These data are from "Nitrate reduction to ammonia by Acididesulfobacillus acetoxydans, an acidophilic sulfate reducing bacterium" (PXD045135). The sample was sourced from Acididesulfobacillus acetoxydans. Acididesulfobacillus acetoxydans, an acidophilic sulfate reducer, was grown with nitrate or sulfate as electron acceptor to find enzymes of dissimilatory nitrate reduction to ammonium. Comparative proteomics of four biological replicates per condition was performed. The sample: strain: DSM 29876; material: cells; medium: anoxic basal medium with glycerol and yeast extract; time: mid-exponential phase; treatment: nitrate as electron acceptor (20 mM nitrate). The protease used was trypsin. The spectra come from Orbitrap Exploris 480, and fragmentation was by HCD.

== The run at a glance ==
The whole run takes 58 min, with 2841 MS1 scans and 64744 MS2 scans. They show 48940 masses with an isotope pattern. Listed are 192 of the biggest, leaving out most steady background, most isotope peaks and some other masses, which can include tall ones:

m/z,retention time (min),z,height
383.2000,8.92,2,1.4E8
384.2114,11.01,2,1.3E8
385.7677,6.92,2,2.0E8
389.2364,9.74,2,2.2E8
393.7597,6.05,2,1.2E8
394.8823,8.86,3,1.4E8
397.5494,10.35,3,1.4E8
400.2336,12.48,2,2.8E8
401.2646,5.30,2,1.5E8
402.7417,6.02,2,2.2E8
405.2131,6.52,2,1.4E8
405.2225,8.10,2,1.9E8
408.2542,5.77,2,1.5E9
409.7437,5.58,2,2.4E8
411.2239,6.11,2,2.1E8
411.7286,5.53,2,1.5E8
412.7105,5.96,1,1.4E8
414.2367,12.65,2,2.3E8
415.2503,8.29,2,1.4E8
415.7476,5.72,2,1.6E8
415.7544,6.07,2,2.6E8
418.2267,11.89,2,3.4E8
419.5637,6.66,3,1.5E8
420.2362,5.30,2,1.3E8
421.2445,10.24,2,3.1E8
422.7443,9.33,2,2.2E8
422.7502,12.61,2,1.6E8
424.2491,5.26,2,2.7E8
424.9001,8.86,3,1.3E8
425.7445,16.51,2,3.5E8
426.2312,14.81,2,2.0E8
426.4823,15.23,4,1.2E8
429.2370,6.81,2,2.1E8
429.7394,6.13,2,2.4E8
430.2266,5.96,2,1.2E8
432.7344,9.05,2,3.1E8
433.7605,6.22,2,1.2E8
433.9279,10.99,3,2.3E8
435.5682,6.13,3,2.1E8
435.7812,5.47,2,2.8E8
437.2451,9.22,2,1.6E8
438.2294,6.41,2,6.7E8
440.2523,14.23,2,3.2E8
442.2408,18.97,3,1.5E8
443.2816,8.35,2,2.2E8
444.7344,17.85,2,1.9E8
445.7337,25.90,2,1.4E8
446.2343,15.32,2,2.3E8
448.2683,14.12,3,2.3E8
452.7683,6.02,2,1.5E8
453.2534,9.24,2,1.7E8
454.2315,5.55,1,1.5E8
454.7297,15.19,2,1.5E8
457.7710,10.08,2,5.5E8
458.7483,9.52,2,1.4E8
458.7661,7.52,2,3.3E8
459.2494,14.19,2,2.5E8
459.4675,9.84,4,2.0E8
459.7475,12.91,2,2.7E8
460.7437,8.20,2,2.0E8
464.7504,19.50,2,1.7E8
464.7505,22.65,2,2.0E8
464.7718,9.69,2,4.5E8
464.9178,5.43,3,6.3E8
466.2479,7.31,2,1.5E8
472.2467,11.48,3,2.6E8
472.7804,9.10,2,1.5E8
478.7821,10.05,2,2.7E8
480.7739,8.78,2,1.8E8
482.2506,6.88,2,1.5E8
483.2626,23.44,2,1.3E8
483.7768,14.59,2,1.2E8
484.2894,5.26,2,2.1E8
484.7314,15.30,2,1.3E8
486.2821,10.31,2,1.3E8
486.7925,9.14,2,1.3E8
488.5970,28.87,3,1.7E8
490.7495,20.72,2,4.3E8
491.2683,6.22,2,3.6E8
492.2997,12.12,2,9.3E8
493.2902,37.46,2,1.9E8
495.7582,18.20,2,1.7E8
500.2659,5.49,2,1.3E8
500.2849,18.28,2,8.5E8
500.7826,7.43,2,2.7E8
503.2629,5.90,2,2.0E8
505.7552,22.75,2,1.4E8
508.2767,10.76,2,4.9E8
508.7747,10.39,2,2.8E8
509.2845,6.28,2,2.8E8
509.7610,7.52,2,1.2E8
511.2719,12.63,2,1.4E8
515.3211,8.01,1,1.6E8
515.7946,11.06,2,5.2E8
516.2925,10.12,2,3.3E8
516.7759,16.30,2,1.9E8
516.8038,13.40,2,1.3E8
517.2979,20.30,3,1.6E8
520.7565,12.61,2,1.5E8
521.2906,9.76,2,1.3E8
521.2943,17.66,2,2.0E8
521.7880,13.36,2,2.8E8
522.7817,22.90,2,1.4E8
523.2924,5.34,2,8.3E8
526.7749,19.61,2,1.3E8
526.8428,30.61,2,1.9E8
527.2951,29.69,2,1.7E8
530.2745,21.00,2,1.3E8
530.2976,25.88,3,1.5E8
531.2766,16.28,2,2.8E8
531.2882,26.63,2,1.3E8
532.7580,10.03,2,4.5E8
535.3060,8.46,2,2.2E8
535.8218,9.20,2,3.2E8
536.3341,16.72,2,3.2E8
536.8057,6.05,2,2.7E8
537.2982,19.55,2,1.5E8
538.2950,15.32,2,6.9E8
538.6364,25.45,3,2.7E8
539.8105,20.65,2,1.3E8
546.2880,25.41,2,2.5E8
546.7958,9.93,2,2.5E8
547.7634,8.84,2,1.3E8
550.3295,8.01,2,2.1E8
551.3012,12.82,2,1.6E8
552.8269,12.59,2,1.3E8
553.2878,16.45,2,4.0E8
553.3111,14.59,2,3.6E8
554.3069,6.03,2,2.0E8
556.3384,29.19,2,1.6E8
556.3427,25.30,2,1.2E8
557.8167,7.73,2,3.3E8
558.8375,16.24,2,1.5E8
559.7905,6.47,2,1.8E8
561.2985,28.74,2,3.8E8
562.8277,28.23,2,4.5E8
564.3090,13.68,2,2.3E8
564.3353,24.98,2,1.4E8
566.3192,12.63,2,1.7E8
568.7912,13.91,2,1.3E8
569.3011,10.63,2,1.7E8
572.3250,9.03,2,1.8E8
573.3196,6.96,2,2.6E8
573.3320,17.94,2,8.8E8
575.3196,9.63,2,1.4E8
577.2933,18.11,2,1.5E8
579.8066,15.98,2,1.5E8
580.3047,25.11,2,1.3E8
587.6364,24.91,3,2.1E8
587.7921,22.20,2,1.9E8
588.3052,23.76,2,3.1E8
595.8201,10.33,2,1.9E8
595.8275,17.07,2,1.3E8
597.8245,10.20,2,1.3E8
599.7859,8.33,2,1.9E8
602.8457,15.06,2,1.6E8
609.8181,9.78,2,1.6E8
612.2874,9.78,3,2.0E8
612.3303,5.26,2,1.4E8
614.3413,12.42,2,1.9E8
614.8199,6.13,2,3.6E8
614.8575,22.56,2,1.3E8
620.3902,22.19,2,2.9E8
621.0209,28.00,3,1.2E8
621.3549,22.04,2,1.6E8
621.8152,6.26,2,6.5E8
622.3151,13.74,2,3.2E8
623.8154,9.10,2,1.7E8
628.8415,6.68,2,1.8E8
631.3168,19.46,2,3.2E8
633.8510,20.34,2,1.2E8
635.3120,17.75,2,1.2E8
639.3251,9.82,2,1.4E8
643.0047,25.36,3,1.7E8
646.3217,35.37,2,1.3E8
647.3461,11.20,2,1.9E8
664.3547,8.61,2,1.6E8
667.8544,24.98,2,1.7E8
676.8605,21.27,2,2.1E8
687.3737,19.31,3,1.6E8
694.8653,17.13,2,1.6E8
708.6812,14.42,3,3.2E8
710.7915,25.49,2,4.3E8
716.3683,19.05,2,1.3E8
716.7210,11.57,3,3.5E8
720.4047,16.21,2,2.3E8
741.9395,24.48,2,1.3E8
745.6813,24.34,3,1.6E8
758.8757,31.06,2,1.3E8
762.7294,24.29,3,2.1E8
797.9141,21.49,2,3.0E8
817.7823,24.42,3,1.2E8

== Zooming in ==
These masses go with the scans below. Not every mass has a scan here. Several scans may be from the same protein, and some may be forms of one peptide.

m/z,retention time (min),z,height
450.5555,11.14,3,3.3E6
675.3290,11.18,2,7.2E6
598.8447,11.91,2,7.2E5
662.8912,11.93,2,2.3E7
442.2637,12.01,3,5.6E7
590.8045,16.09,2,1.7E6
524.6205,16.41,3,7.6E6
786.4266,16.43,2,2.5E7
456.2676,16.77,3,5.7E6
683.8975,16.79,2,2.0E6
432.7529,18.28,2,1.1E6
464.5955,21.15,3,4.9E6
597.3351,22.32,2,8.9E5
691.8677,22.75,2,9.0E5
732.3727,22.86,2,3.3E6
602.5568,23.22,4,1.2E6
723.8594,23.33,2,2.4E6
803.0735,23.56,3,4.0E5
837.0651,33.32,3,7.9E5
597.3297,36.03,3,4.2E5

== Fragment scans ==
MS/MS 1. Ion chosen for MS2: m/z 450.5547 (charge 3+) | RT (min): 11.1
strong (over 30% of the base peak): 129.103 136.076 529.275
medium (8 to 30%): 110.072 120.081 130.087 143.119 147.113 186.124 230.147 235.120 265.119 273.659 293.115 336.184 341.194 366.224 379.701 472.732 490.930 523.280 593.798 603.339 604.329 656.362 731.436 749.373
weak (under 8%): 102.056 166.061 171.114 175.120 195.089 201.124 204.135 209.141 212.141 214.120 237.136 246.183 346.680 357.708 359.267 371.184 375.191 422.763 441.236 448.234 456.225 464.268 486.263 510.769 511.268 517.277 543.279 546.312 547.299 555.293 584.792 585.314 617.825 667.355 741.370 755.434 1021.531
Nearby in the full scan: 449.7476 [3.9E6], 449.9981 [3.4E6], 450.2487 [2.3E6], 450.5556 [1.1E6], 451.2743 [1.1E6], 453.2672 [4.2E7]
First choice: YELGEPDASGRR
Match confidence: 0.99
Source protein: Ferredoxin-NADP+ reductase (DEACI_2509, A0A8S0VXP4)
Peak labels:
ion	m/z
y10²⁺	529.275
immonium Y	136.076
y9²⁺	472.732
y7²⁺	379.701
a2	265.119
y11²⁺	593.798
y5²⁺	273.659
b2	293.115
y11-H2O²⁺	584.792
y1	175.120
y7-NH3²⁺	371.184
y5	546.312
y7-NH3	741.370
immonium E	102.056
Probably mixed in: TKPHVNVGTIGHVDHGK, 4+, precursor 449.75. Ions: y1 147.113, y2 204.135, y3 341.194, y4 456.225, y5 555.293, y7 749.373

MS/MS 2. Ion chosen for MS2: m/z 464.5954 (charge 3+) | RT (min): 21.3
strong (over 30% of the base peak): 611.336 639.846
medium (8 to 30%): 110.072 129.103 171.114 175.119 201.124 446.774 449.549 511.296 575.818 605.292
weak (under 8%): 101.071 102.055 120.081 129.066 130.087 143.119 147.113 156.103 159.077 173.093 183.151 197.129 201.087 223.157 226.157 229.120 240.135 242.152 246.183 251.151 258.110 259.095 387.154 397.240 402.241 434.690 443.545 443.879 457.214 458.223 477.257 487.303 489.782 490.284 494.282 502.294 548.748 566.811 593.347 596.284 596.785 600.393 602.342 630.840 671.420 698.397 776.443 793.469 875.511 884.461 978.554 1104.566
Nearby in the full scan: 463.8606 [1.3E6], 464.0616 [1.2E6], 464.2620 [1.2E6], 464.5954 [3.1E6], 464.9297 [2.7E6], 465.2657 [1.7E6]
First choice: LGAEEVSIVYRR
Match confidence: 0.99
Source protein: Ferredoxin-NADP+ reductase (DEACI_2509, A0A8S0VXP4)
Peak labels:
ion	m/z
y11²⁺	639.846
y10²⁺	611.336
internal SI	201.124
y9²⁺	575.818
y8²⁺	511.296
b2	171.114
y1	175.119
y7²⁺	446.774
y6-NH3	776.443
a2	143.119
immonium E	102.055
y11-H2O²⁺	630.840
y9-H2O²⁺	566.811
internal GA	129.066
y6	793.469
y6²⁺	397.240
internal EE	259.095
internal GAEE	387.154
internal EV	229.120
internal GA-CO	101.071
y7-NH3	875.511
internal AE	201.087
internal AE-CO	173.093
y3	494.282
y4	593.347
y3-NH3	477.257
internal GAE	258.110
y8-H2O²⁺	502.294
b3	242.152

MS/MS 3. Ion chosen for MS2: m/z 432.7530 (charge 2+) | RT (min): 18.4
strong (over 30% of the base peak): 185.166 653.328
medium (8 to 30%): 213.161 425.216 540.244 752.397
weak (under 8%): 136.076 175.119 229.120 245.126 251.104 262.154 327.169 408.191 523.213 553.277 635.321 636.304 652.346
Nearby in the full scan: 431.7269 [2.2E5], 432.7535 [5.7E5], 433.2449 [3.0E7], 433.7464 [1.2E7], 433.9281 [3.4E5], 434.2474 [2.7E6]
First choice: VLVGFSSR
Match confidence: 0.99
Source protein: Uncharacterized protein (DEACI_0611, A0A8S0XB36)
Peak labels:
ion	m/z
a2	185.166
b2	213.161
y1	175.119
y6	652.346
y2-NH3	245.126
y6-NH3	635.321
y5	553.277
y2	262.154
Probably mixed in: LVLDYSR, 2+, precursor 433.24. Ions: y3 425.216, y4 540.244, y5 653.328, y6 752.397

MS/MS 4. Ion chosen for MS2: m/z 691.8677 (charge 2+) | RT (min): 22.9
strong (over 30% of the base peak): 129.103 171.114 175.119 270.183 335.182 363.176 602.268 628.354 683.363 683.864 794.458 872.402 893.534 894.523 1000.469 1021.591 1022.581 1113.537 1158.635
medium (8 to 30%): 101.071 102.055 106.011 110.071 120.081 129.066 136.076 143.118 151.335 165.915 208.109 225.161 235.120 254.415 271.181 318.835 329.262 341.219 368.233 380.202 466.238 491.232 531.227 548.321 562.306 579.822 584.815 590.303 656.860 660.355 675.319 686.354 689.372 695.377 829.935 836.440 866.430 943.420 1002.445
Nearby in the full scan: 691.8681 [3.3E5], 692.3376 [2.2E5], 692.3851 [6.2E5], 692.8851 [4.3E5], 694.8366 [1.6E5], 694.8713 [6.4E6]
First choice: VAVLGAGNVAMD(-h2o)GAR
Match confidence: 0.85
Alternatives: something else 0.15
Source protein: Ferredoxin-NADP+ reductase (DEACI_2509, A0A8S0VXP4)
Peak labels:
ion	m/z
y11	1000.469
b3	270.183
b2	171.114
y1	175.119
y6	602.268
y12	1113.537
y9	872.402
p-NH3²⁺	683.363
internal AVLG	341.219
a2	143.118
y5	531.227

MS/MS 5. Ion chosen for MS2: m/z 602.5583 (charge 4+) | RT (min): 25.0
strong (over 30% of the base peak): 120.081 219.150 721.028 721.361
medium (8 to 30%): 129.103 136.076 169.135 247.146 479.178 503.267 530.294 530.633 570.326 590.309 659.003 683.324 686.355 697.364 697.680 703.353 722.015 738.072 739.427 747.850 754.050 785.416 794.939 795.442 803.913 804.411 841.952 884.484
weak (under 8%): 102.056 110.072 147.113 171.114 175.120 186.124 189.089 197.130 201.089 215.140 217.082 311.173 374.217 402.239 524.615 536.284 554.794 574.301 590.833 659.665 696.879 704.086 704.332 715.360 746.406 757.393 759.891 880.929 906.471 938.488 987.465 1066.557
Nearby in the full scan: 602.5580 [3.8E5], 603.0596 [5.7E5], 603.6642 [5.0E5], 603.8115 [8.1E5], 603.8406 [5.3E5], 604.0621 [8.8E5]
First choice: FVADYEIKFGESHGEKPAPTGK
Match confidence: 0.99
Source protein: Ferredoxin-NADP+ reductase (DEACI_2509, A0A8S0VXP4)
Peak labels:
ion	m/z
y14²⁺	721.361
immonium F	120.081
y20³⁺	721.028
a2	219.150
y1-H2O	129.103
y15²⁺	785.416
immonium Y	136.076
y18³⁺	659.003
y21³⁺	754.050
b2	247.146
y16²⁺	841.952
y6	570.326
y9	884.484
internal ADYE	479.178
y1	147.113
immonium H	110.072
y17²⁺	906.471
internal VA	171.114
immonium E	102.056
internal ES-CO	189.089
y11²⁺	554.794
y2-H2O	186.124
internal ES	217.082
y4	402.239

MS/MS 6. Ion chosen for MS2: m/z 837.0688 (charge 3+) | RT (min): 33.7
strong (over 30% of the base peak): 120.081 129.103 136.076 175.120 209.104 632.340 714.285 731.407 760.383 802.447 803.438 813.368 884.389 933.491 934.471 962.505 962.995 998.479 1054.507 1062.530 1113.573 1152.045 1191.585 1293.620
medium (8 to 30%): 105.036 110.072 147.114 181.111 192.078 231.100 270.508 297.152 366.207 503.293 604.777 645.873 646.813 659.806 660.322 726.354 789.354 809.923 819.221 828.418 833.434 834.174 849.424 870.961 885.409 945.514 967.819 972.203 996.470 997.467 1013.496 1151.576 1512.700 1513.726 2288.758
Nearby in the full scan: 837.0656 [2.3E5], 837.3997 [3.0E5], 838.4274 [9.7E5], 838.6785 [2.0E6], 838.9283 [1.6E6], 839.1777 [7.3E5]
First choice: AHNFDEVALGYTEEMAVEEAKR
Match confidence: 0.99
Source protein: Ferredoxin-NADP+ reductase (DEACI_2509, A0A8S0VXP4)
Peak labels:
ion	m/z
y7	802.447
immonium Y	136.076
b2	209.104
b8	884.389
b7	813.368
y8	933.491
b10	1054.507
y6	731.407
y5	632.340
y9	1062.530
y1	175.120
b9+i	998.479
y10	1191.585
b6	714.285
immonium F	120.081
y13	1512.700
b9	997.467
immonium H	110.072
internal TE	231.100
y4	503.293
b12²⁺	659.806
a2	181.111
y6²⁺	366.207
y11²⁺	646.813

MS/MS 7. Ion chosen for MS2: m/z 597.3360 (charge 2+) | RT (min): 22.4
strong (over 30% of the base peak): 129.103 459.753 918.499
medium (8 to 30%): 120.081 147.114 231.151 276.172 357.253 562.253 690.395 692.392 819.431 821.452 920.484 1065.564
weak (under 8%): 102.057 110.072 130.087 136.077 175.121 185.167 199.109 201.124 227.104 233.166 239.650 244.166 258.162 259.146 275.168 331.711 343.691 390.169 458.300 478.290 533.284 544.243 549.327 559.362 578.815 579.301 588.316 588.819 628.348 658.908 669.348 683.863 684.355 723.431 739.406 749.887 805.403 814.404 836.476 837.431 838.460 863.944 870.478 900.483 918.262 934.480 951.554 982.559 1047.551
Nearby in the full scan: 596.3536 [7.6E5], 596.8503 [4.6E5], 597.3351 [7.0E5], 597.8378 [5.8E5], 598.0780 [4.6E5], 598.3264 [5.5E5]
First choice: KFPEYATPIK
Match confidence: 0.99
Source protein: Ferredoxin-NADP+ reductase (DEACI_2509, A0A8S0VXP4)
Peak labels:
ion	m/z
y1-H2O	129.103
y8	918.499
y8²⁺	459.753
y6	692.392
b2	276.172
y3	357.253
y9	1065.564
immonium F	120.081
y1	147.114
y7	821.452
internal PEYAT	562.253
y1-NH3	130.087
y9²⁺	533.284
b2-H2O	258.162
b7	837.431
y8-H2O	900.483
immonium E	102.057
b9	1047.551
b8	934.480
p-NH3²⁺	588.819
internal PE	227.104
immonium Y	136.077
internal PEY	390.169
b2-NH3	259.146
y4	458.300
internal TP	199.109

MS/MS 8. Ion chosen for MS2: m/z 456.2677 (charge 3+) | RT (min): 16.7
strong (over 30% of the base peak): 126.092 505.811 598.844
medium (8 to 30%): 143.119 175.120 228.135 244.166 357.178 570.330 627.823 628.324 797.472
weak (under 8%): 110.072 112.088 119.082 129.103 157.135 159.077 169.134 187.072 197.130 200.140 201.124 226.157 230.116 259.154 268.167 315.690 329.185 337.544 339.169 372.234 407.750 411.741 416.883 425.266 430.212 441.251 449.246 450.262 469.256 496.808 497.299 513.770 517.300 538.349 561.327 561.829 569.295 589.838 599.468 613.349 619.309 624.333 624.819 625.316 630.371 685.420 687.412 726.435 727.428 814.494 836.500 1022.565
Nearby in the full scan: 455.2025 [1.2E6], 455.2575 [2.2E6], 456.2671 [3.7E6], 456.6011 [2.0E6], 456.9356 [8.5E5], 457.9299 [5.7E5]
First choice: K(ac)GEPVAIGRLER
Match confidence: 0.98
Source protein: Ferredoxin-NADP+ reductase (DEACI_2509, A0A8S0VXP4)
Peak labels:
ion	m/z
y9²⁺	505.811
y11²⁺	598.844
immonium K(ac)-NH3	126.092
y10²⁺	570.330
b2	228.135
b3	357.178
y1	175.120
a1	143.119
y7-NH3	797.472
y9-NH3²⁺	497.299
y7²⁺	407.750
y11-H2O²⁺	589.838
y5-NH3	613.349
y10-H2O²⁺+i	561.829
y10-H2O²⁺	561.327
internal PV-CO	169.134
a2	200.140
p-H2O³⁺	450.262
a3	329.185
internal PV	197.130
y7	814.494
y9³⁺	337.544
y5²⁺	315.690
immonium R-NH3	112.088
internal PVA	268.167
b6	624.333
b3-H2O	339.169
internal GE	187.072
y6²⁺	372.234
internal GE-CO	159.077
y6-NH3	726.435
y5	630.371
y9-H2O²⁺	496.808

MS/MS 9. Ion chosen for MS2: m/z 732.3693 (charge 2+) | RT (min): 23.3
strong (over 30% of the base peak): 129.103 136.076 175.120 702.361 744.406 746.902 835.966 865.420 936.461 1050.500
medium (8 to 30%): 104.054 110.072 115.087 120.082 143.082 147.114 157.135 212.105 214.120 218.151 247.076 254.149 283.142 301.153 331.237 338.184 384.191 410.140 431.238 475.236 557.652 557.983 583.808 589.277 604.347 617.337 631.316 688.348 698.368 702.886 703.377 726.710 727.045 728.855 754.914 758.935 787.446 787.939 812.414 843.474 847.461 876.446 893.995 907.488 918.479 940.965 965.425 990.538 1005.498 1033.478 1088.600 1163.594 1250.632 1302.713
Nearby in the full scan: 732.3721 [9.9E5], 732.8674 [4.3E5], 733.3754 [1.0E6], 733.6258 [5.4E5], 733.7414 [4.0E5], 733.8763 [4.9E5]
First choice: AAASINAYLNGENR
Match confidence: 0.99
Source protein: Ferredoxin-NADP+ reductase (DEACI_2509, A0A8S0VXP4)
Peak labels:
ion	m/z
y9	1050.500
y7	865.420
immonium Y	136.076
y6	702.361
y8	936.461
y1	175.120
y5	589.277
b4-H2O	283.142
b2	143.082
b4	301.153
b3	214.120
y11	1250.632
y10	1163.594
y9-NH3	1033.478
y4	475.236
a2	115.087

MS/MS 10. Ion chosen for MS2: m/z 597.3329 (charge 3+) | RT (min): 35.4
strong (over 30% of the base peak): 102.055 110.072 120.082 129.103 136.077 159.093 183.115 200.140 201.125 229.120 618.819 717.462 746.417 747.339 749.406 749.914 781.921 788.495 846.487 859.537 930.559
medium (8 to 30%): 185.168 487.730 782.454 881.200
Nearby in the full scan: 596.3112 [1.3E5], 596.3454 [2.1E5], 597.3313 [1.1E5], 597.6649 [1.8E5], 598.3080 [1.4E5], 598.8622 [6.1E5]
First choice: QVAEGDFLAAAVTLKEK
Match confidence: 0.90
Source protein: Ferredoxin-NADP+ reductase (DEACI_2509, A0A8S0VXP4)
Peak labels:
ion	m/z
y1-H2O	129.103
immonium F	120.082
y9	930.559
y7	788.495
a2	200.140
y8	859.537
b15-NH3²⁺+i	749.914
y6	717.462
immonium E	102.055
b15-NH3²⁺	749.406
y15²⁺	781.921
y14²⁺	746.417
b7	747.339

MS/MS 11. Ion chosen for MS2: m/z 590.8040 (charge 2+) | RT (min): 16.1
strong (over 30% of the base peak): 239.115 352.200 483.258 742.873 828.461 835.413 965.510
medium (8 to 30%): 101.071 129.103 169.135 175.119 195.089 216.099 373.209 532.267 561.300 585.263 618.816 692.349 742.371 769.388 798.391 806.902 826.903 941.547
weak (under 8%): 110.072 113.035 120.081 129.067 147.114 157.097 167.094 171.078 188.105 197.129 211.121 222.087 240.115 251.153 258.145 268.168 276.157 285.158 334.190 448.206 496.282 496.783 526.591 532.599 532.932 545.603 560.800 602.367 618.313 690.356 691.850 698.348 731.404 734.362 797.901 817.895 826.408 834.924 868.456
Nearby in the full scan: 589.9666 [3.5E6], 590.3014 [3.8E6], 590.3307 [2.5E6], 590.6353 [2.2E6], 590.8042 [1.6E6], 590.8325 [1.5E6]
First choice: TNPVALHGDEK
Match confidence: 0.99
Source protein: Ferredoxin-NADP+ reductase (DEACI_2509, A0A8S0VXP4)
Peak labels:
ion	m/z
y9	965.510
b5	483.258
y7	769.388
b2	216.099
y5	585.263
y1-H2O	129.103
y8	868.456
y6	698.348
y2	276.157
y4	448.206
y2-H2O	258.145
immonium H	110.072
internal PVA	268.168
y1	147.114
a3	285.158
a2	188.105

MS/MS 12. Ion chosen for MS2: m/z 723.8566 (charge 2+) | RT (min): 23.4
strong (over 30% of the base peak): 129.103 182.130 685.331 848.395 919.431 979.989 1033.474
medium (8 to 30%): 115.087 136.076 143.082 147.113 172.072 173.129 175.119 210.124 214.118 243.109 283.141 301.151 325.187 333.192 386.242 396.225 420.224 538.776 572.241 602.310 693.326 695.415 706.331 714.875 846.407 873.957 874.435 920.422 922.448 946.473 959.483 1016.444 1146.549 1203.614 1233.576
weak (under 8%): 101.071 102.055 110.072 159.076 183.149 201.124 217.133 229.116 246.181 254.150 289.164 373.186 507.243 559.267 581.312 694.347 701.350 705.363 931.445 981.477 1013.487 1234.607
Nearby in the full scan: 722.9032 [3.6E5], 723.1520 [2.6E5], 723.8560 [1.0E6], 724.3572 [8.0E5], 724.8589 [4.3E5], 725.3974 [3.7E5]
Relative to scan 9, this peptide measures about 17.03 Da lighter. Recurring here: scan 9's b2, b3, b4 and y1. Shifted by that mass: that scan's y5 to 572.241, y6 to 685.331, y7 to 848.395, y8 to 919.431, y9 to 1033.474.
First choice: AAASINAYLN(-nh3)GENR
Match confidence: 0.65
Alternatives: AAASINAYLNGEN(-nh3)R 0.10; something else 0.25
The fragments leave the site open.
Source protein: Ferredoxin-NADP+ reductase (DEACI_2509, A0A8S0VXP4), if the peptide is right
Peak labels, taking the likeliest candidate:
ion	m/z
y9	1033.474
y7	848.395
y6	685.331
y8	919.431
b4-H2O	283.141
b2	143.082
y5	572.241
y1	175.119
y10	1146.549
b4	301.151
immonium Y	136.076
y9-NH3	1016.444
a2	115.087
y11	1233.576
b3	214.118
b5-H2O	396.225
internal SI-CO	173.129
b7-H2O	581.312
internal AS	159.076
internal SI	201.124
y2	289.164
immonium E	102.055

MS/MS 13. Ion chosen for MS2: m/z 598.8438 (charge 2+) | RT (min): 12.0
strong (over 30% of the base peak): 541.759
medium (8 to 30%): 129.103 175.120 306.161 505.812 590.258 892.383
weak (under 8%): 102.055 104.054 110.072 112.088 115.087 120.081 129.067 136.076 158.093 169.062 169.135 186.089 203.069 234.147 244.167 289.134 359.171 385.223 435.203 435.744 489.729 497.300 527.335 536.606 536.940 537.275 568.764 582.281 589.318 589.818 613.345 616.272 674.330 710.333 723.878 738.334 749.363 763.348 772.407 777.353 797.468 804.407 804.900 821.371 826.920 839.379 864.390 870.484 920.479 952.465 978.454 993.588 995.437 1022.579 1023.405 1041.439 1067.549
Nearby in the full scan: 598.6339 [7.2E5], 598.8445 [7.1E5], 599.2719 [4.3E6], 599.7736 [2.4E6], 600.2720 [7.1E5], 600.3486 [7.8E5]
First choice: GEPVAIGRLER
Match confidence: 0.60
Alternatives: something else 0.40
Source protein: Ferredoxin-NADP+ reductase (DEACI_2509, A0A8S0VXP4), if the peptide is right
Peak labels:
ion	m/z
y9²⁺	505.812
y1	175.120
y9-NH3²⁺	497.300
b10	1022.579
y7-NH3	797.468
y1-NH3	158.093
immonium R-NH3	112.088
y5-NH3	613.345
b2-H2O	169.062
y9-NH3	993.588
immonium E	102.055
Probably mixed in: DSREQFEMR, 2+, precursor 599.27. Ions: y2 306.161, y3 435.203, b5 616.272, y5 710.333, b7 892.383

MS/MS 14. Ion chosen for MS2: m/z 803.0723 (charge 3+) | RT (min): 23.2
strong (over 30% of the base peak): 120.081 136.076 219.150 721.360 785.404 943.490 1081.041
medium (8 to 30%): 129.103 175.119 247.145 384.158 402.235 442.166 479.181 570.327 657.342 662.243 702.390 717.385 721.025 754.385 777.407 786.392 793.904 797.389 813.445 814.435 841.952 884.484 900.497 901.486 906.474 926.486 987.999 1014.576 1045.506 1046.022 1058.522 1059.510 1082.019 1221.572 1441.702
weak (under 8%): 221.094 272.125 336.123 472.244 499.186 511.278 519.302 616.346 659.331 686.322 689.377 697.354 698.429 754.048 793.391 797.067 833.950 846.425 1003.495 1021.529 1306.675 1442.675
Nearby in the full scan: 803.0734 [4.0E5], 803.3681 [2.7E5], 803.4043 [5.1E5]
The same neutral mass as scan 5, at another charge, but 2 min earlier. Recurring here: scan 5's y6, y9, y14²⁺, y15²⁺, y16²⁺, y17²⁺, y20³⁺ and y21³⁺.
First choice: FVADYEIKFGESHGEKPAPTGK
Match confidence: 0.99
Source protein: Ferredoxin-NADP+ reductase (DEACI_2509, A0A8S0VXP4)
Peak labels:
ion	m/z
y20²⁺	1081.041
immonium Y	136.076
a2	219.150
y14²⁺	721.360
y15²⁺	785.404
immonium F	120.081
b2	247.145
y1-H2O	129.103
y20³⁺	721.025
p-NH3³⁺	797.389
y19²⁺	1045.506
y16²⁺	841.952
y21³⁺+i	754.385
y18²⁺	987.999
y9	884.484
y4	402.235
y14	1441.702
y17²⁺	906.474
y6	570.327
internal ADYE	479.181
y7	698.429
b18²⁺	1003.495
y21³⁺	754.048
p-H2O³⁺	797.067
y10²⁺	511.278
y10	1021.529
Probably mixed in: YGYYDPETVENVR, 2+, precursor 802.87. Ions: y1 175.119, b2 221.094, b3 384.158, y5 616.346, b5 662.243, y8 943.490, y9 1058.522, y10 1221.572

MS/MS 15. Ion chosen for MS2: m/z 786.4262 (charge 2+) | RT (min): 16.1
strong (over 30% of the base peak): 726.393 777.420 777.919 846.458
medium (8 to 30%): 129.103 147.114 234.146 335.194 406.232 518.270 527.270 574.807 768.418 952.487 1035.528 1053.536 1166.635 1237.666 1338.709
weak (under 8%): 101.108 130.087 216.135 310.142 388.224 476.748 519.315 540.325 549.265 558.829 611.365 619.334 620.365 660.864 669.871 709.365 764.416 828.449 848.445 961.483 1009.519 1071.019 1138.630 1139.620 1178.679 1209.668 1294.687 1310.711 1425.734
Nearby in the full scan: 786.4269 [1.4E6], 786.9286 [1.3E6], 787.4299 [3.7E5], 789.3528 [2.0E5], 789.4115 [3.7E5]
First choice: RGNIVADPETLATSK
Match confidence: 0.99
Source protein: Ferredoxin-NADP+ reductase (DEACI_2509, A0A8S0VXP4)
Peak labels:
ion	m/z
b7	726.393
y8	846.458
p-NH3²⁺	777.919
p-H2O²⁺	777.420
y2	234.146
y3	335.194
b12	1237.666
b10	1053.536
b9	952.487
b10-H2O²⁺	518.270
b11-H2O²⁺	574.807
y4	406.232
y1-H2O	129.103
b10-H2O	1035.528
b11	1166.635
b13	1338.709
b10²⁺	527.270
y1	147.114
b6	611.365
y6	620.365
b14	1425.734
y5	519.315
a12	1209.668
b12²⁺	619.334
b7-NH3	709.365
y1-NH3	130.087
b9²⁺	476.748
b5	540.325
a13	1310.711
y4-H2O	388.224
y8-H2O	828.449
a11	1138.630
immonium K	101.108
y9	961.483
y2-H2O	216.135

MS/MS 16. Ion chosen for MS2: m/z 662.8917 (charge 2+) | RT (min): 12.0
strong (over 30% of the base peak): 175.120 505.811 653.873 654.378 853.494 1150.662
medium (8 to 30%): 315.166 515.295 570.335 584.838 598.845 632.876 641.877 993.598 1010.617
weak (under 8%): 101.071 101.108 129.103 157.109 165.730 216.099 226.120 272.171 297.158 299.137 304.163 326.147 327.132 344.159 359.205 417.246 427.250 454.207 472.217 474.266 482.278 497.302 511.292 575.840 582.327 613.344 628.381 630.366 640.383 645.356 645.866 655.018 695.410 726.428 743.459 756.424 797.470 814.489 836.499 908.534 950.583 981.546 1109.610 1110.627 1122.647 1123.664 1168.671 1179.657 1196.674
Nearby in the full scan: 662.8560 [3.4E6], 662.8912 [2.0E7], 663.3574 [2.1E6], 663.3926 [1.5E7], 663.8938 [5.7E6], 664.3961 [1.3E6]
Compared with scan 8, this peptide measures about 42.01 Da lighter. The peaks in common include that scan's y1, y5, y7, y9²⁺, y10²⁺ and y11²⁺. Shifted by that mass: that scan's b3 to 315.166, b6 to 582.327.
First choice: KGEPVAIGRLER
Match confidence: 0.99
Source protein: Ferredoxin-NADP+ reductase (DEACI_2509, A0A8S0VXP4)
Peak labels:
ion	m/z
p-NH3²⁺	654.378
y9²⁺	505.811
y1	175.120
p-H2O²⁺	653.873
b11	1150.662
y9	1010.617
y9-NH3	993.598
b3	315.166
y11²⁺	598.845
y10²⁺	570.335
y7-NH3	797.470
y5	630.366
b5	511.292
y11	1196.674
b7	695.410
b6	582.327
b3-H2O	297.158
y11-NH3	1179.657
y1-H2O	157.109
y6	743.459
y9-NH3²⁺	497.302
y5-NH3	613.344
y7	814.489
y10-NH3	1122.647
y3	417.246
y6-NH3	726.428
b9	908.534
b11²⁺	575.840
y2	304.163
a1	101.108
Probably mixed in: QSGAQPQLGVSPR, 2+, precursor 662.86. Ions: b2 216.099, y2 272.171, b4 344.159, y3 359.205, b5 472.217, y5 515.295, y6 628.381, y8 853.494, y9 981.546, y11 1109.610

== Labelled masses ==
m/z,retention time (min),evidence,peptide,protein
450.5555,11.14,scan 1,YELGEPDASGRR,Ferredoxin-NADP+ reductase (A0A8S0VXP4)
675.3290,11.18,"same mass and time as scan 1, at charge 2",YELGEPDASGRR,Ferredoxin-NADP+ reductase (A0A8S0VXP4)
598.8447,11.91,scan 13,GEPVAIGRLER (uncertain),"Ferredoxin-NADP+ reductase (A0A8S0VXP4), if the peptide is right"
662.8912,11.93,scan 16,KGEPVAIGRLER,Ferredoxin-NADP+ reductase (A0A8S0VXP4)
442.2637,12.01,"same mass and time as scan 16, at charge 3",KGEPVAIGRLER,Ferredoxin-NADP+ reductase (A0A8S0VXP4)
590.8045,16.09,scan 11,TNPVALHGDEK,Ferredoxin-NADP+ reductase (A0A8S0VXP4)
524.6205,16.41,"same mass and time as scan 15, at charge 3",RGNIVADPETLATSK,Ferredoxin-NADP+ reductase (A0A8S0VXP4)
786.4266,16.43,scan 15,RGNIVADPETLATSK,Ferredoxin-NADP+ reductase (A0A8S0VXP4)
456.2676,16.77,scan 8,K(ac)GEPVAIGRLER,Ferredoxin-NADP+ reductase (A0A8S0VXP4)
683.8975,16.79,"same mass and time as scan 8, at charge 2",K(ac)GEPVAIGRLER,Ferredoxin-NADP+ reductase (A0A8S0VXP4)
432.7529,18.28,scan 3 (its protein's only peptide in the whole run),VLVGFSSR,Uncharacterized protein (A0A8S0XB36) (rests on one peptide)
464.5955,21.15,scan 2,LGAEEVSIVYRR,Ferredoxin-NADP+ reductase (A0A8S0VXP4)
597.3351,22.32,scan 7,KFPEYATPIK,Ferredoxin-NADP+ reductase (A0A8S0VXP4)
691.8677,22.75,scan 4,VAVLGAGNVAMD(-h2o)GAR,Ferredoxin-NADP+ reductase (A0A8S0VXP4)
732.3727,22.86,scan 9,AAASINAYLNGENR,Ferredoxin-NADP+ reductase (A0A8S0VXP4)
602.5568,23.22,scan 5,FVADYEIKFGESHGEKPAPTGK,Ferredoxin-NADP+ reductase (A0A8S0VXP4)
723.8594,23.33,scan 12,AAASINAYLN(-nh3)GENR (uncertain),"Ferredoxin-NADP+ reductase (A0A8S0VXP4), if the peptide is right"
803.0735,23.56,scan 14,FVADYEIKFGESHGEKPAPTGK,Ferredoxin-NADP+ reductase (A0A8S0VXP4)
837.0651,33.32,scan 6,AHNFDEVALGYTEEMAVEEAKR,Ferredoxin-NADP+ reductase (A0A8S0VXP4)
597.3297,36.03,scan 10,QVAEGDFLAAAVTLKEK,Ferredoxin-NADP+ reductase (A0A8S0VXP4)

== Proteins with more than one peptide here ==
- Scans 1, 2, 4, 5, 6, 7, 8, 9, 10, 11, 14, 15 and 16: 11 peptides of Ferredoxin-NADP+ reductase (DEACI_2509, A0A8S0VXP4). These scans cover residues 19-40, 65-81, 107-140, 269-278, 283-297, 302-313, 339-349, 360-371, 412-426 and 452-465 of its 467 residues. Scans 12 and 13 may belong here too.